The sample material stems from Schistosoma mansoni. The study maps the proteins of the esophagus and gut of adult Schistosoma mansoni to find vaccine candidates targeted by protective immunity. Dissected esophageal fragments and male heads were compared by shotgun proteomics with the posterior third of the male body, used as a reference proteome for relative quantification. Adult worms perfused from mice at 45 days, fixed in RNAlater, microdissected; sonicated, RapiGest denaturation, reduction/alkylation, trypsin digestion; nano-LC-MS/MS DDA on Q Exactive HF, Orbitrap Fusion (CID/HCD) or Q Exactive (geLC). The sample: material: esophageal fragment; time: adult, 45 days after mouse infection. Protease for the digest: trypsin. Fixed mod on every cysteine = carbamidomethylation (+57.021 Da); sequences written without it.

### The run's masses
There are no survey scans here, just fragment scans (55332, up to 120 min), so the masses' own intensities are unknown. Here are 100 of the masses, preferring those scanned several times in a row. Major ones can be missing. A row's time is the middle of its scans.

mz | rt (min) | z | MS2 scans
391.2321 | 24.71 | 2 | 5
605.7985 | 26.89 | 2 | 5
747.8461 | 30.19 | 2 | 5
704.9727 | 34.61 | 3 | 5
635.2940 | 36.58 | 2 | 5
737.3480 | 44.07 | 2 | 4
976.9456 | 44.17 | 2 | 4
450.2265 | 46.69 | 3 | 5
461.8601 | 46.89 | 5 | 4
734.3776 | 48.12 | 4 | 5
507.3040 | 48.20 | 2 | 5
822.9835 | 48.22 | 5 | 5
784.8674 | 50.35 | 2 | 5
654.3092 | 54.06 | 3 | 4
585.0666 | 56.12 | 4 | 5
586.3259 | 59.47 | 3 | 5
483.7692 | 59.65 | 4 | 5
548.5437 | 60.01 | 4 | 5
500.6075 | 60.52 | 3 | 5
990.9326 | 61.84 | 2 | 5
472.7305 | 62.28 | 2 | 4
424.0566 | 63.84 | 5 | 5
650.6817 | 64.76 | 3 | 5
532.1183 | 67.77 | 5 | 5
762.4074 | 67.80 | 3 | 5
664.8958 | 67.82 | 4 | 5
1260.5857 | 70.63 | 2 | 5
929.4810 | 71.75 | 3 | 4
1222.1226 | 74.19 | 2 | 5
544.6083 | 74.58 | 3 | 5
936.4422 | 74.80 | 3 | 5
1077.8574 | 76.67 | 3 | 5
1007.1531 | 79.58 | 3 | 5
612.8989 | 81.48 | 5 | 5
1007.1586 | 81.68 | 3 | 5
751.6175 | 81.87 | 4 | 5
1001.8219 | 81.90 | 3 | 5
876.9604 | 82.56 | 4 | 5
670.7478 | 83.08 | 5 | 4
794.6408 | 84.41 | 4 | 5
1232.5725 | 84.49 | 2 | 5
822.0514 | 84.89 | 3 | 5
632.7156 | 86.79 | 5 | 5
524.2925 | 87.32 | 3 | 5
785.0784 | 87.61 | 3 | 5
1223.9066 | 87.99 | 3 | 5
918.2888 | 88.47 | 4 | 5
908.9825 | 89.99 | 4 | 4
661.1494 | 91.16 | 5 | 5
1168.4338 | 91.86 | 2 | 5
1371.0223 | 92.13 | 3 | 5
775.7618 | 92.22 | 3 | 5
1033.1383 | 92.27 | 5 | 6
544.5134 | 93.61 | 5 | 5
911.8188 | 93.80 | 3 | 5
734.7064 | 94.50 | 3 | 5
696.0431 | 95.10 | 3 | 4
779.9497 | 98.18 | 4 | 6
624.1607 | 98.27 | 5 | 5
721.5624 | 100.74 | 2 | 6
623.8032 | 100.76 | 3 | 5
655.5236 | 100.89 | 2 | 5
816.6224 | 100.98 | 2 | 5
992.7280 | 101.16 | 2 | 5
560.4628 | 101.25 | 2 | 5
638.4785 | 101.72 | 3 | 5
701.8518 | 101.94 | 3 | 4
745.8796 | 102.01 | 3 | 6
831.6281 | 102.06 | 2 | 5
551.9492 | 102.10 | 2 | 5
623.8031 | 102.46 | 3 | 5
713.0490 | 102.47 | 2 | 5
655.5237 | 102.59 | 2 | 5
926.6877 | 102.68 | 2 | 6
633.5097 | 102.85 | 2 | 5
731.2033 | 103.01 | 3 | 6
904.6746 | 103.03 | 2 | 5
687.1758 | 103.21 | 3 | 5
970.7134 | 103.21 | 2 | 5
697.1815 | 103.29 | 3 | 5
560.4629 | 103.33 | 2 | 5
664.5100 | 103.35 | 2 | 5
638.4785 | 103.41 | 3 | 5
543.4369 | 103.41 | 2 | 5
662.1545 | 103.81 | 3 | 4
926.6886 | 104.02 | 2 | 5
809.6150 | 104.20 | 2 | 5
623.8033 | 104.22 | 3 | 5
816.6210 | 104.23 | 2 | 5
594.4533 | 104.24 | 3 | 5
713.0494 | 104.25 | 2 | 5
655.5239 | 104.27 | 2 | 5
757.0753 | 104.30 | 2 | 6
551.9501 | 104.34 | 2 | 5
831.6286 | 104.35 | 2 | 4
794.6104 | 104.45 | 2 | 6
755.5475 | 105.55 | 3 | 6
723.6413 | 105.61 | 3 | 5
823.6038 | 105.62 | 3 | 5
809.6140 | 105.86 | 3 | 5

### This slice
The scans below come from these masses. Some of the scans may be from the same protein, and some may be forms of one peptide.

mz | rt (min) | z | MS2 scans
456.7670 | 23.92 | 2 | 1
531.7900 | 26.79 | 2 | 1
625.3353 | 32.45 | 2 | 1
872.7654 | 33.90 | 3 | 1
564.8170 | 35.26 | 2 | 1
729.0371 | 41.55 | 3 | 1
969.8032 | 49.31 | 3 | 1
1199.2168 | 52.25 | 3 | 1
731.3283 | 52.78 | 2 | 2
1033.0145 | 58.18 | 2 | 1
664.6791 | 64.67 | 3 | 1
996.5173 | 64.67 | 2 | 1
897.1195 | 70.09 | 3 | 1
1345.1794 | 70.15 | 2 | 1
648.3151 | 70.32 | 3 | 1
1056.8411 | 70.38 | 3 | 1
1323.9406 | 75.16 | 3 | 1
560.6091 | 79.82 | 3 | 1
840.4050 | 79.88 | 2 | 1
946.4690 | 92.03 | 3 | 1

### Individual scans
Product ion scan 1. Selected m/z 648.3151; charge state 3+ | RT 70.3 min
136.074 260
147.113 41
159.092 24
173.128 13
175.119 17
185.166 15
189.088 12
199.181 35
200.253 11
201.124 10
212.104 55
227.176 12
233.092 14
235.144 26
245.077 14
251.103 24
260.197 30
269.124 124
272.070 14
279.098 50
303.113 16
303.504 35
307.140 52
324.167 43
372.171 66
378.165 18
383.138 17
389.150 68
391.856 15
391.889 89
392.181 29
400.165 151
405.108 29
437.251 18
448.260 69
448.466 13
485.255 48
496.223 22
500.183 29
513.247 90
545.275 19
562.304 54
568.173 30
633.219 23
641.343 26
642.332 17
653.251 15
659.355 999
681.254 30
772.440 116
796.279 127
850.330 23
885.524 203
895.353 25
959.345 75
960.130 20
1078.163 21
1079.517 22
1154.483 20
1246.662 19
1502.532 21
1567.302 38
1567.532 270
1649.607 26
Leading candidate: YDECLDYVLIPNGMIK (99%)
Peak identities: 147.113 (y1), 260.197 (y2), 448.260 (y4), 562.304 (y5), 659.355 (y6), 772.440 (y7), 885.524 (y8), 279.098 (b2), 568.173 (b4), 681.254 (b5), 796.279 (b6), 959.345 (b7), 545.275 (y5-NH3), 642.332 (y6-NH3), 251.103 (a2), 199.181 (internal LI-CO), 212.104 (internal PN), 227.176 (internal LI), 245.077 (internal DE), 269.124 (internal PNG), 303.113 (internal NGM), 378.165 (internal DYV), 389.150 (internal CLD), 392.181 (internal LDY), 400.165 (internal PNGM), 405.108 (internal DEC), 513.247 (internal PNGMI), 136.074 (imm(Y))

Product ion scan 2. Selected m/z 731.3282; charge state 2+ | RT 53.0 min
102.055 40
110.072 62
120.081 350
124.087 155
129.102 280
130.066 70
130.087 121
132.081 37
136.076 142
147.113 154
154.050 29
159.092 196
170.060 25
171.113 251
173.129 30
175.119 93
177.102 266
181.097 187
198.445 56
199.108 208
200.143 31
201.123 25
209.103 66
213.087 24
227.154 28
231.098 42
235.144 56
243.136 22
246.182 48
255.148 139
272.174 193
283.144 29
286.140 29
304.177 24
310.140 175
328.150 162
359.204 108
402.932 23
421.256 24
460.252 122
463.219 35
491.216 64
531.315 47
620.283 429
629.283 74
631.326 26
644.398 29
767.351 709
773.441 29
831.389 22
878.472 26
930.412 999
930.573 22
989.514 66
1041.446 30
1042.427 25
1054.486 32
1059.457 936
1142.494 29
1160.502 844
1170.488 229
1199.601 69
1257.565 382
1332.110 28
Leading candidate: GFPTEYFCTSPR (99%)
Peak identities: 175.119 (y1), 272.174 (y2), 359.204 (y3), 460.252 (y4), 620.283 (y5), 767.351 (y6), 930.412 (y7), 1059.457 (y8), 1160.502 (y9), 1257.565 (y10), 629.283 (y10(2+)), 255.148 (y2-NH3), 1041.446 (y8-H2O), 1042.427 (y8-NH3), 1142.494 (y9-H2O), 177.102 (a2), 171.113 (internal PT-CO), 181.097 (internal PT-H2O), 199.108 (internal PT), 213.087 (internal TE-H2O), 231.098 (internal TE), 286.140 (internal TSP), 310.140 (internal PTE-H2O), 328.150 (internal PTE), 491.216 (internal PTEY), 102.055 (imm(E)), 120.081 (imm(F)), 136.076 (imm(Y))

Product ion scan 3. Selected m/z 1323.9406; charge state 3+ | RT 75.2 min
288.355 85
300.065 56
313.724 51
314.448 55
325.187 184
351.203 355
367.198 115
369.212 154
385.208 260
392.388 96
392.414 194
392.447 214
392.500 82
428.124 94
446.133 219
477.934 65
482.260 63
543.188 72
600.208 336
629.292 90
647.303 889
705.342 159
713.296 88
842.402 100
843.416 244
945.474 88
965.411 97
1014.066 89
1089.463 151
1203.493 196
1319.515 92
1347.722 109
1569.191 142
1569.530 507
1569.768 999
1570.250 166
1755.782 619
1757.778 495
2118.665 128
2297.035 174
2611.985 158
Leading candidate: no confident match

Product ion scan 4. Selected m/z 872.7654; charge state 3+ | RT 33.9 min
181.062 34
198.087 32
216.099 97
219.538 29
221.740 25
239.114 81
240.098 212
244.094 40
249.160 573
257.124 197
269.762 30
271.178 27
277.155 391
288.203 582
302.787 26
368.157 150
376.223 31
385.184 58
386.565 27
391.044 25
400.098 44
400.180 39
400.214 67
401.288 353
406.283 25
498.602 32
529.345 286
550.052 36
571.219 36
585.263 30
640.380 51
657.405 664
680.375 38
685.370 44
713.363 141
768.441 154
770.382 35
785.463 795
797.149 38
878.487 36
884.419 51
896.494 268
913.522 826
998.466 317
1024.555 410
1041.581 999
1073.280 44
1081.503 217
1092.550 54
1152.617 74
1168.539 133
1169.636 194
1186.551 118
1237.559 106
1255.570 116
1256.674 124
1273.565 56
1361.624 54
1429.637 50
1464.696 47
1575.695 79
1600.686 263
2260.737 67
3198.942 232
Leading candidate: YLVAEHGNNTSSSSQQQQQQILR (99%)
Peak identities: 288.203 (y2), 401.288 (y3), 529.345 (y4), 657.405 (y5), 785.463 (y6), 913.522 (y7), 1041.581 (y8), 1169.636 (y9), 1256.674 (y10), 277.155 (b2), 376.223 (b3), 713.363 (b6), 770.382 (b7), 884.419 (b8), 998.466 (b9), 1186.551 (b11), 1575.695 (b15), 271.178 (y2-NH3), 640.380 (y5-NH3), 768.441 (y6-NH3), 896.494 (y7-NH3), 1024.555 (y8-NH3), 1152.617 (y9-NH3), 1081.503 (b10-H2O), 1168.539 (b11-H2O), 585.263 (b11-NH3(2+)), 1255.570 (b12-H2O), 1429.637 (b14-H2O), 249.160 (a2), 685.370 (a6), 198.087 (internal NT-H2O), 216.099 (internal NT), 257.124 (internal QQ), 385.184 (internal QQQ)

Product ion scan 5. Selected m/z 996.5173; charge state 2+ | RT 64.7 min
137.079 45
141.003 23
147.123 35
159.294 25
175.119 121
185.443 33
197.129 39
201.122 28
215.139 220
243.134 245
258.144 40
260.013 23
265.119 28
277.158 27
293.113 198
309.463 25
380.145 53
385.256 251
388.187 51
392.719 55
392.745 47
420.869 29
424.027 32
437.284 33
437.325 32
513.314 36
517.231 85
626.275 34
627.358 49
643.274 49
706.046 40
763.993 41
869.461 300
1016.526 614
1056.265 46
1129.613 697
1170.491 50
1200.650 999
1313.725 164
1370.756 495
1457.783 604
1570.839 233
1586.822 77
Leading candidate: EIYESGLALFNQNQPLR (99%)
Peak identities: 175.119 (y1), 385.256 (y3), 513.314 (y4), 627.358 (y5), 869.461 (y7), 1016.526 (y8), 1129.613 (y9), 1200.650 (y10), 1313.725 (y11), 1370.756 (y12), 1457.783 (y13), 1586.822 (y14), 243.134 (b2), 388.187 (b3-H2O), 517.231 (b4-H2O), 215.139 (a2), 258.144 (internal SGL), 265.119 (internal YE-CO), 293.113 (internal YE), 380.145 (internal YES)

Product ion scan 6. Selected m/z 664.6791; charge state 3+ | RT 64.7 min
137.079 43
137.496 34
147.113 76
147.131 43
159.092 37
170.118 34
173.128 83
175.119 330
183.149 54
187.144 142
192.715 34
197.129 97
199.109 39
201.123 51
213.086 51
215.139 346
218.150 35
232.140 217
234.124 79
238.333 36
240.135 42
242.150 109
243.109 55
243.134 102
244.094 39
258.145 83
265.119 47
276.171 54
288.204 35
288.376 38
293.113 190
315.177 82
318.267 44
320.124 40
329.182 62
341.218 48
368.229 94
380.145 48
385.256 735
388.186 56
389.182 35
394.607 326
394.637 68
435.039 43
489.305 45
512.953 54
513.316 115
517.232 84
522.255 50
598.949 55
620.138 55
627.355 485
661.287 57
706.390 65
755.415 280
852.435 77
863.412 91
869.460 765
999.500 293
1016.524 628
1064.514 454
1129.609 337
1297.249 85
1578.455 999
Same neutral mass as scan 5, at another charge and at about the same time. Shared peaks include scan 5's b2, y1, y3, y4, y5, y7, y8 and y9.
Leading candidate: EIYESGLALFNQNQPLR (99%)
Peak identities: 175.119 (y1), 288.204 (y2), 385.256 (y3), 513.316 (y4), 627.355 (y5), 755.415 (y6), 869.460 (y7), 1016.524 (y8), 1129.609 (y9), 243.134 (b2), 863.412 (b8), 368.229 (y3-NH3), 852.435 (y7-NH3), 999.500 (y8-NH3), 388.186 (b3-H2O), 517.232 (b4-H2O), 661.287 (b6-H2O), 215.139 (a2), 240.135 (internal SGL-H2O), 242.150 (internal GLA), 243.109 (internal NQ), 258.145 (internal SGL), 265.119 (internal YE-CO), 293.113 (internal YE), 329.182 (internal SGLA), 380.145 (internal YES)

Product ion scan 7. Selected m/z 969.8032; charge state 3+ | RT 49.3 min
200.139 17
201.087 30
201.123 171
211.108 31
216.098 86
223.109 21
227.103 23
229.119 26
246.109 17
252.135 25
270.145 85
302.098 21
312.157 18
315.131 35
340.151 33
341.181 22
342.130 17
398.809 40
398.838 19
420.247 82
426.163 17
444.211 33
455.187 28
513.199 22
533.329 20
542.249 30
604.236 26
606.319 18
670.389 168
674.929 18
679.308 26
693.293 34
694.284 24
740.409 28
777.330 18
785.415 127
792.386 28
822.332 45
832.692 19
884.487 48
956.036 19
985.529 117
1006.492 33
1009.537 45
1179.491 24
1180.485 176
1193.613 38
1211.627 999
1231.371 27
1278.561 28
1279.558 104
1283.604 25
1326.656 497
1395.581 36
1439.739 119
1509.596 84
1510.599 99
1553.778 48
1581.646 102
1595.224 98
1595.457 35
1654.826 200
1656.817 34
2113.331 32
Leading candidate: ISSASSEYNNTVTNIDPETVDHISSVK (90%)
Peak identities: 420.247 (y4), 533.329 (y5), 670.389 (y6), 785.415 (y7), 884.487 (y8), 985.529 (y9), 1211.627 (y11), 606.319 (y11(2+)), 1326.656 (y12), 1439.739 (y13), 1553.778 (y14), 1654.826 (y15), 201.123 (b2), 1193.613 (y11-H2O), 270.145 (b3-H2O), 341.181 (b4-H2O), 216.098 (internal NT), 227.103 (internal PE), 229.119 (internal ID), 246.109 (internal SSA), 342.130 (internal DPE), 444.211 (internal TNID), 542.249 (internal PETVD), 679.308 (internal PETVDH)

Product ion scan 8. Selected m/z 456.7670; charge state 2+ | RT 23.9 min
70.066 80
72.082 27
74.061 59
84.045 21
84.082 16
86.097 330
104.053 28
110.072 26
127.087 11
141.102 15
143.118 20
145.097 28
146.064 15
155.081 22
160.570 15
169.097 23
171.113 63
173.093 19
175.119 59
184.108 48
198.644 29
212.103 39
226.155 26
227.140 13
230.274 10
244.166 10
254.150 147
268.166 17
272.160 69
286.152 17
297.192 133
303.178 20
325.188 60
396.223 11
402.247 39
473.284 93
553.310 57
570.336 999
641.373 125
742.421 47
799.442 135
Leading candidate: LGTAPAVQR (99%)
Peak identities: 175.119 (y1), 303.178 (y2), 402.247 (y3), 473.284 (y4), 570.336 (y5), 641.373 (y6), 742.421 (y7), 799.442 (y8), 171.113 (b2), 272.160 (b3), 286.152 (y2-NH3), 553.310 (y5-NH3), 254.150 (b3-H2O), 325.188 (b4-H2O), 143.118 (a2), 244.166 (a3), 141.102 (internal AP-CO), 145.097 (internal TA-CO), 155.081 (internal TA-H2O), 169.097 (internal AP), 173.093 (internal TA), 268.166 (internal PAV), 396.223 (internal PAVQ), 70.066 (imm(P)), 72.082 (imm(V)), 74.061 (imm(T)), 84.045 (imm(Q-NH3)), 86.097 (imm(L/I))

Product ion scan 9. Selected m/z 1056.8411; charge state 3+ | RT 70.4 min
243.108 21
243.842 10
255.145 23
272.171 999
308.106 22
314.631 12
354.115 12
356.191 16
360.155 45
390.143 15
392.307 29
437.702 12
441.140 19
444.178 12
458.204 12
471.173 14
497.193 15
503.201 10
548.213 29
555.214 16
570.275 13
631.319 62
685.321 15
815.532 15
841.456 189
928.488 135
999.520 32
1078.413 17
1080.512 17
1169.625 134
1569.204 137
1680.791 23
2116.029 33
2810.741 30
Leading candidate: ASTQCFYETNLNNTNQLIGASPLPFDPR (90%)
Peak identities: 272.171 (y2), 631.319 (y5), 841.456 (y7), 928.488 (y8), 999.520 (y9), 1169.625 (y11), 548.213 (b5), 255.145 (y2-NH3), 243.108 (internal NQ), 308.106 (internal CF), 356.191 (internal NQL), 360.155 (internal PFD), 390.143 (internal TQC), 471.173 (internal CFY)

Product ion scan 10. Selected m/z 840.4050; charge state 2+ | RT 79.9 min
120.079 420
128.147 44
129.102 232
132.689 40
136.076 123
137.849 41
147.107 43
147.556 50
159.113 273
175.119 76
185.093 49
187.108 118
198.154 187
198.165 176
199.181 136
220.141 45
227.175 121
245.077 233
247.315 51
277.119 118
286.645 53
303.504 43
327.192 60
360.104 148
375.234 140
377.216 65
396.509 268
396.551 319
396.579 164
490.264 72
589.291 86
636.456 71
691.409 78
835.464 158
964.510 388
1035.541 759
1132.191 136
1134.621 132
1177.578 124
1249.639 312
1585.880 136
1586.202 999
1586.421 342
Leading candidate: SVDEDVAEFVVDSLR (90%)
Peak identities: 175.119 (y1), 375.234 (y3), 490.264 (y4), 835.464 (y7), 964.510 (y8), 1035.541 (y9), 1134.621 (y10), 1249.639 (y11), 187.108 (b2), 159.113 (a2), 360.104 (internal DED), 120.079 (imm(F))

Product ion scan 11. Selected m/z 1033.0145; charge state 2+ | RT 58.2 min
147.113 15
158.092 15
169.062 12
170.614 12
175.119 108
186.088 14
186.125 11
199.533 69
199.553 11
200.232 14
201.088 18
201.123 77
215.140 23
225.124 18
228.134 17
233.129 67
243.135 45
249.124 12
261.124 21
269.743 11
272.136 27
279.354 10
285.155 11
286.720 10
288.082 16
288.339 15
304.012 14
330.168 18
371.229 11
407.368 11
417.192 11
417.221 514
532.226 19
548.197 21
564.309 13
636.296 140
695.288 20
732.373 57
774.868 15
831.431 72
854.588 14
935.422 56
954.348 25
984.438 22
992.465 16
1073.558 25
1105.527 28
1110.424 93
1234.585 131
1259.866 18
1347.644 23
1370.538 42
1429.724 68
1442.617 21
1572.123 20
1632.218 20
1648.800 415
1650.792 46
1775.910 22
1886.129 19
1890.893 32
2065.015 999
Leading candidate: LLNDMRAQYETIAEQNR (40%); alternatively anything else (60%)
Peak identities: 175.119 (y1), 417.221 (y3), 831.431 (y7), 1234.585 (b10), 1648.800 (b14), 1890.893 (b16), 158.092 (y1-NH3), 272.136 (y2-NH3), 2065.015 (precursor)

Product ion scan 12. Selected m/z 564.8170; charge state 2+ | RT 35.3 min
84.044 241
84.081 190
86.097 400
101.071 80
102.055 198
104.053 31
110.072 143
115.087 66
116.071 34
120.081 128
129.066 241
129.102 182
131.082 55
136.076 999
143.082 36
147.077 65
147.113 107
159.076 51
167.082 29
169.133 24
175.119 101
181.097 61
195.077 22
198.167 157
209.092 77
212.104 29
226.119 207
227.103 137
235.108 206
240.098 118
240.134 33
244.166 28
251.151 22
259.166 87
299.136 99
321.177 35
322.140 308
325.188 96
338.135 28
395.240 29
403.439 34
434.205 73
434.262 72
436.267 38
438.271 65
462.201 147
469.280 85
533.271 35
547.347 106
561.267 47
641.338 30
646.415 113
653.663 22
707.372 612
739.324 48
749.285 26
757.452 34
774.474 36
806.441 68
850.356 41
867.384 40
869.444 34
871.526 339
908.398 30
Leading candidate: EQPQVLLSSK (99%)
Peak identities: 147.113 (y1), 321.177 (y3), 434.262 (y4), 547.347 (y5), 646.415 (y6), 774.474 (y7), 871.526 (y8), 436.267 (y8(2+)), 129.102 (y1-H2O), 757.452 (y7-NH3), 240.098 (b2-H2O), 338.135 (b3-NH3), 102.055 (a1), 325.188 (internal PQV), 438.271 (internal PQVL), 84.044 (imm(E-H2O)), 84.081 (imm(K-NH3)), 86.097 (imm(L/I)), 101.071 (imm(Q))

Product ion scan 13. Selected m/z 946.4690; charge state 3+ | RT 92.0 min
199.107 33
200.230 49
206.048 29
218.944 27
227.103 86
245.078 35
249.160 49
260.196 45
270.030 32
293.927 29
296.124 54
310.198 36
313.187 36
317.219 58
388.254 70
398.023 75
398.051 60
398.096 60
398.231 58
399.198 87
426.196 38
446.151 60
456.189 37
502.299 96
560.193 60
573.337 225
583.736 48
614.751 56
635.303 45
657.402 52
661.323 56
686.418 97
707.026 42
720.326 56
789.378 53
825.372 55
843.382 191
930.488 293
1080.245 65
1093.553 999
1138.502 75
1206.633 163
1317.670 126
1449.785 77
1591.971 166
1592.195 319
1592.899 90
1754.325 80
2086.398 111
Leading candidate: GINDSQDLPESYLAQIYDEIANAGIK (90%)
Peak identities: 260.196 (y2), 317.219 (y3), 388.254 (y4), 502.299 (y5), 573.337 (y6), 686.418 (y7), 930.488 (y9), 1093.553 (y10), 1206.633 (y11), 843.382 (b8), 1317.670 (y12-NH3), 825.372 (b8-H2O), 1138.502 (b11-H2O), 199.107 (internal PE-CO), 227.103 (internal PE), 245.078 (internal DE), 313.187 (internal LAQ), 446.151 (internal DSQD), 661.323 (internal PESYLA)

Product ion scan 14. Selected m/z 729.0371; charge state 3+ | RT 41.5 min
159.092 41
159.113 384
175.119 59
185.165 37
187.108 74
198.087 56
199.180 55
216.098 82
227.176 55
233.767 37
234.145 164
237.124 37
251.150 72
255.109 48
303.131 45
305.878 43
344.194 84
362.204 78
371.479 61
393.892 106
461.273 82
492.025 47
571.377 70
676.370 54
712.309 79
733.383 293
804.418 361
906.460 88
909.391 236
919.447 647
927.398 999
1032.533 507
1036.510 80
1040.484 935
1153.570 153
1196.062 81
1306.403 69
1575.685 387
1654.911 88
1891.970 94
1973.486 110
Leading candidate: VVHSCESQIIIDAGSQVQSK (99%)
Peak identities: 234.145 (y2), 362.204 (y3), 461.273 (y4), 676.370 (y6), 733.383 (y7), 804.418 (y8), 919.447 (y9), 1032.533 (y10), 712.309 (b6), 927.398 (b8), 1040.484 (b9), 1153.570 (b10), 344.194 (y3-H2O), 909.391 (b8-H2O), 198.087 (internal SQ-H2O), 199.180 (internal II-CO), 216.098 (internal SQ), 227.176 (internal II)

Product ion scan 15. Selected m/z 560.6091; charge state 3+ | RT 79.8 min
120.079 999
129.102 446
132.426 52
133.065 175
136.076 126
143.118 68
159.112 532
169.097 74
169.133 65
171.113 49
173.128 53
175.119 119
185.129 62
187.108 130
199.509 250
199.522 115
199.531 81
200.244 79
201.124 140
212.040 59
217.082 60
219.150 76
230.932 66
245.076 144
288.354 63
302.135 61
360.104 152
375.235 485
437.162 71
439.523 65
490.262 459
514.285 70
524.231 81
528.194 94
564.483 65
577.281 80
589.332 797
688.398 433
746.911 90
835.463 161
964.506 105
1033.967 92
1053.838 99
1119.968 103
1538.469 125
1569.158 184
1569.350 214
The same neutral mass as scan 10, at another charge and at about the same time. Recurring here: that scan's b2, y1, y3, y4, y7 and y8.
Leading candidate: SVDEDVAEFVVDSLR (99%)
Peak identities: 175.119 (y1), 375.235 (y3), 490.262 (y4), 589.332 (y5), 688.398 (y6), 835.463 (y7), 964.506 (y8), 187.108 (b2), 302.135 (b3), 169.097 (b2-H2O), 528.194 (b5-H2O), 159.112 (a2), 143.118 (internal VA-CO), 171.113 (internal VA), 173.128 (internal SL-CO), 201.124 (internal SL), 217.082 (internal DE-CO), 245.076 (internal DE), 360.104 (internal DED), 120.079 (imm(F))

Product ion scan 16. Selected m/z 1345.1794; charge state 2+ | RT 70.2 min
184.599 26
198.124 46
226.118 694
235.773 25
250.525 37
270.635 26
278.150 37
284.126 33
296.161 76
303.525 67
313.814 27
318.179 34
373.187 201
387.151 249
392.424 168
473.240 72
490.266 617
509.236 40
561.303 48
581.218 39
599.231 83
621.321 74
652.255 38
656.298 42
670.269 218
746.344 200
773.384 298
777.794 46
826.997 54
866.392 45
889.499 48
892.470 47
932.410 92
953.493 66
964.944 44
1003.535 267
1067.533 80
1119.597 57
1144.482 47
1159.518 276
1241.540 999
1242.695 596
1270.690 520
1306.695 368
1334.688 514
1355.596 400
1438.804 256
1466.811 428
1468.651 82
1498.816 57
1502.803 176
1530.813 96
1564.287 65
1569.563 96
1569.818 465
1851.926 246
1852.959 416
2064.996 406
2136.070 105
Leading candidate: YM[Oxidation]RPLLYNPGIPVPSSDPDAPQFV (90%)
Peak identities: 490.266 (y4), 561.303 (y5), 773.384 (y7), 1159.518 (y11), 953.493 (b7), 1067.533 (b8), 1334.688 (b11), 1530.813 (b13), 473.240 (y4-NH3), 1003.535 (b8-CH4SO), 1270.690 (b11-CH4SO), 1466.811 (b13-CH4SO), 892.470 (b16-H2O(2+)), 1852.959 (b17-CH4SO), 2136.070 (b20-CH4SO), 1306.695 (a11)
Likely interfering peptide: DVDPPTPLDSALLNPPDADYSYSAR/2 at m/z 1345.14, with 746.344 (y6), 932.410 (y8), 1144.482 (y10), 1241.540 (y11), 2064.996 (y19)

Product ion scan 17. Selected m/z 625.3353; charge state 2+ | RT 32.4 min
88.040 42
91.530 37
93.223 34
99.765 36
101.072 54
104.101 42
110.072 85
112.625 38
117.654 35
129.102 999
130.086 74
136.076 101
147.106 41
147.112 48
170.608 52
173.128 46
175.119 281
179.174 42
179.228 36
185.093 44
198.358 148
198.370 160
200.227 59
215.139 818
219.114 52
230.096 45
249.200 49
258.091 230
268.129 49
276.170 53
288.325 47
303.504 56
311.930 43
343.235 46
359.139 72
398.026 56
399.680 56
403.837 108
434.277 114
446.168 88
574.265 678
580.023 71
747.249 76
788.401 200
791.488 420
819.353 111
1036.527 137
Leading candidate: KFSVPCTSKPV (90%)
Peak identities: 215.139 (y2), 343.235 (y3), 788.401 (y7), 276.170 (b2)

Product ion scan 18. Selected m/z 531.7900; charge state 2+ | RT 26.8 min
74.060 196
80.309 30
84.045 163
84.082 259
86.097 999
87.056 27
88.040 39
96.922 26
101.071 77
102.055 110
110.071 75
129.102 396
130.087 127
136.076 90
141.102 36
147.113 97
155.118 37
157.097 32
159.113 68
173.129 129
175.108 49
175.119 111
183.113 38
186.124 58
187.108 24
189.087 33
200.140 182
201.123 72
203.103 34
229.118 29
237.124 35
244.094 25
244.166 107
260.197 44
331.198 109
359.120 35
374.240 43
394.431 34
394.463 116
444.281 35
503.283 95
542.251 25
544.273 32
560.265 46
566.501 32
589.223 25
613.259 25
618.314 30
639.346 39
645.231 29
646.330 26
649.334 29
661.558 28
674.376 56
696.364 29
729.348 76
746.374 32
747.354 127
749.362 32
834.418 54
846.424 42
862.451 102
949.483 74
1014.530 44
Leading candidate: ISTSTEISPK (99%)
Peak identities: 147.113 (y1), 244.166 (y2), 331.198 (y3), 444.281 (y4), 674.376 (y6), 862.451 (y8), 949.483 (y9), 201.123 (b2), 129.102 (y1-H2O), 130.087 (y1-NH3), 183.113 (b2-H2O), 173.129 (a2), 74.060 (imm(T)), 84.045 (imm(E-H2O)), 84.082 (imm(K-NH3)), 86.097 (imm(L/I)), 102.055 (imm(E))

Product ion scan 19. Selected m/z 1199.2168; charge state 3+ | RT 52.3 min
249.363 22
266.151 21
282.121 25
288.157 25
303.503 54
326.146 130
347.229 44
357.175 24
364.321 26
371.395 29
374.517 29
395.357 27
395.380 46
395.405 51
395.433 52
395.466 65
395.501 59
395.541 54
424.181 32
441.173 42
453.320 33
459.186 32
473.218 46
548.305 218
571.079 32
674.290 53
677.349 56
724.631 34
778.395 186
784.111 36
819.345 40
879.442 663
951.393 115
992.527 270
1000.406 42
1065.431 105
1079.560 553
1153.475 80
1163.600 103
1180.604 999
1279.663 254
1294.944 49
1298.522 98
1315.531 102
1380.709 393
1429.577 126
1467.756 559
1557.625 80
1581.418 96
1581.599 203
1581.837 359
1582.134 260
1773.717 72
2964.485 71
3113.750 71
Leading candidate: STHFNSYNNSYNQNTNELSTVTSLTTENSSIK (99%)
Peak identities: 347.229 (y3), 548.305 (y5), 677.349 (y6), 778.395 (y7), 879.442 (y8), 992.527 (y9), 1079.560 (y10), 1180.604 (y11), 1279.663 (y12), 1380.709 (y13), 1467.756 (y14), 326.146 (b3), 473.218 (b4), 674.290 (b6), 951.393 (b8), 1065.431 (b9), 1315.531 (b11), 1429.577 (b12), 1557.625 (b13), 819.345 (b7-H2O), 1298.522 (b11-NH3), 288.157 (internal STV), 357.175 (internal NEL), 459.186 (internal NTNE)

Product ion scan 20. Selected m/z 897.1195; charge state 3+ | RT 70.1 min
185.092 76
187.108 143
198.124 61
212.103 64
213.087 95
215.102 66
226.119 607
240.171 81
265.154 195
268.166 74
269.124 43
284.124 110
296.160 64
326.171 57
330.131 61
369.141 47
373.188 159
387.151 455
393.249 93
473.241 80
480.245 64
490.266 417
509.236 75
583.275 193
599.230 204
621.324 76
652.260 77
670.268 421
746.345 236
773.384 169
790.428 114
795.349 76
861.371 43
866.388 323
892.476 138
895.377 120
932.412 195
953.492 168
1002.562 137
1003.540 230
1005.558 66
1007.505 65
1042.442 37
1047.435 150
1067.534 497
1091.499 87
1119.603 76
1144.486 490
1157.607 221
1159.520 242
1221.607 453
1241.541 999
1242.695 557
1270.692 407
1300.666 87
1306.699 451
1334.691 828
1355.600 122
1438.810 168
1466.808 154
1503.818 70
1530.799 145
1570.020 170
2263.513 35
The same neutral mass as scan 16, in a different charge state and at about the same time. Recurring here: that scan's b7, b8, b11, y4, y7 and y11.
Leading candidate: YM[Oxidation]RPLLYNPGIPVPSSDPDAPQFV (90%)
Peak identities: 265.154 (y2), 490.266 (y4), 773.384 (y7), 1159.520 (y11), 790.428 (b6), 953.492 (b7), 1067.534 (b8), 1221.607 (b10), 1334.691 (b11), 1007.505 (b18(2+)), 473.241 (y4-NH3), 1003.540 (b8-CH4SO), 1157.607 (b10-CH4SO), 1270.692 (b11-CH4SO), 1466.808 (b13-CH4SO), 1306.699 (a11), 268.166 (internal PGI), 269.124 (internal NPG), 284.124 (internal PDA), 373.188 (internal PQF), 387.151 (internal PSSD), 509.236 (internal PDAPQ), 583.275 (internal PVPSSD), 599.230 (internal PSSDPD)
Likely interfering peptide: DVDPPTPLDSALLNPPDADYSYSAR/3 at m/z 897.09, with 215.102 (b2), 330.131 (b3), 746.345 (y6), 861.371 (y7), 932.412 (y8), 1047.435 (y9), 1144.486 (y10), 1241.541 (y11)

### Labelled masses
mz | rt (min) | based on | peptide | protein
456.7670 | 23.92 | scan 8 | LGTAPAVQR | Succinate dehydrogenase [ubiquinone] cytochrome b small subunit (G4V6D5)
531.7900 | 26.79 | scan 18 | ISTSTEISPK | Putative brefeldin A-inhibited guanine nucleotide-exchange protein (A0A3Q0KMF2)
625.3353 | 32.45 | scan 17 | KFSVPCTSKPV | HGPRT
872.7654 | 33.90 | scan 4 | YLVAEHGNNTSSSSQQQQQQILR | Putative brefeldin A-inhibited guanine nucleotide-exchange protein (A0A3Q0KMF2)
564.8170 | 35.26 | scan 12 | EQPQVLLSSK | Putative brefeldin A-inhibited guanine nucleotide-exchange protein (A0A3Q0KMF2)
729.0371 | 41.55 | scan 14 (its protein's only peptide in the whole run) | VVHSCESQIIIDAGSQVQSK | Phospholipase (A0A3Q0KPY0) (rests on one peptide)
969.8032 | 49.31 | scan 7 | ISSASSEYNNTVTNIDPETVDHISSVK | Putative brefeldin A-inhibited guanine nucleotide-exchange protein (A0A3Q0KMF2)
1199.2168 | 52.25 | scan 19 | STHFNSYNNSYNQNTNELSTVTSLTTENSSIK | Putative brefeldin A-inhibited guanine nucleotide-exchange protein (A0A3Q0KMF2)
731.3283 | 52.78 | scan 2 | GFPTEYFCTSPR | HGPRT
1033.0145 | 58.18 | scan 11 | LLNDMRAQYETIAEQNR (only a guess) | -
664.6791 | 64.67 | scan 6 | EIYESGLALFNQNQPLR | Putative brefeldin A-inhibited guanine nucleotide-exchange protein (A0A3Q0KMF2)
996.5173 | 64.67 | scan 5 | EIYESGLALFNQNQPLR | Putative brefeldin A-inhibited guanine nucleotide-exchange protein (A0A3Q0KMF2)
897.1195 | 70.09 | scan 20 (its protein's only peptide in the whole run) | YM[Oxidation]RPLLYNPGIPVPSSDPDAPQFV | Transmembrane protein (A0A3Q0KRF7) (rests on one peptide)
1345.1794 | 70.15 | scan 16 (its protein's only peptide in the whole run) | YM[Oxidation]RPLLYNPGIPVPSSDPDAPQFV | Transmembrane protein (A0A3Q0KRF7) (rests on one peptide)
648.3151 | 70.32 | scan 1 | YDECLDYVLIPNGMIK | HGPRT
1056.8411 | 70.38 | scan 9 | ASTQCFYETNLNNTNQLIGASPLPFDPR | Putative brefeldin A-inhibited guanine nucleotide-exchange protein (A0A3Q0KMF2)
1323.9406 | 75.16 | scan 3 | not assigned | -
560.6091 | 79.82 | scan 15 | SVDEDVAEFVVDSLR | Putative brefeldin A-inhibited guanine nucleotide-exchange protein (A0A3Q0KMF2)
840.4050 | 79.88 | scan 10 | SVDEDVAEFVVDSLR | Putative brefeldin A-inhibited guanine nucleotide-exchange protein (A0A3Q0KMF2)
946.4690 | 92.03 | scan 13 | GINDSQDLPESYLAQIYDEIANAGIK | Putative brefeldin A-inhibited guanine nucleotide-exchange protein (A0A3Q0KMF2)

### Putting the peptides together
- Scans 1, 2 and 17: 3 peptides of Hypoxanthine-guanine phosphoribosyltransferase (HGPRT, P09383). These scans cover residues 73-100 and 274-284 of its 284 residues.
- Scans 4, 5, 6, 7, 9, 10, 12, 13, 15, 18 and 19: 9 peptides of Putative brefeldin A-inhibited guanine nucleotide-exchange protein (A0A3Q0KMF2). These scans cover residues 96-105, 641-663, 744-760, 905-930, 943-952, 1178-1209, 1343-1357, 1629-1655 and 1940-1967 of its 2154 residues.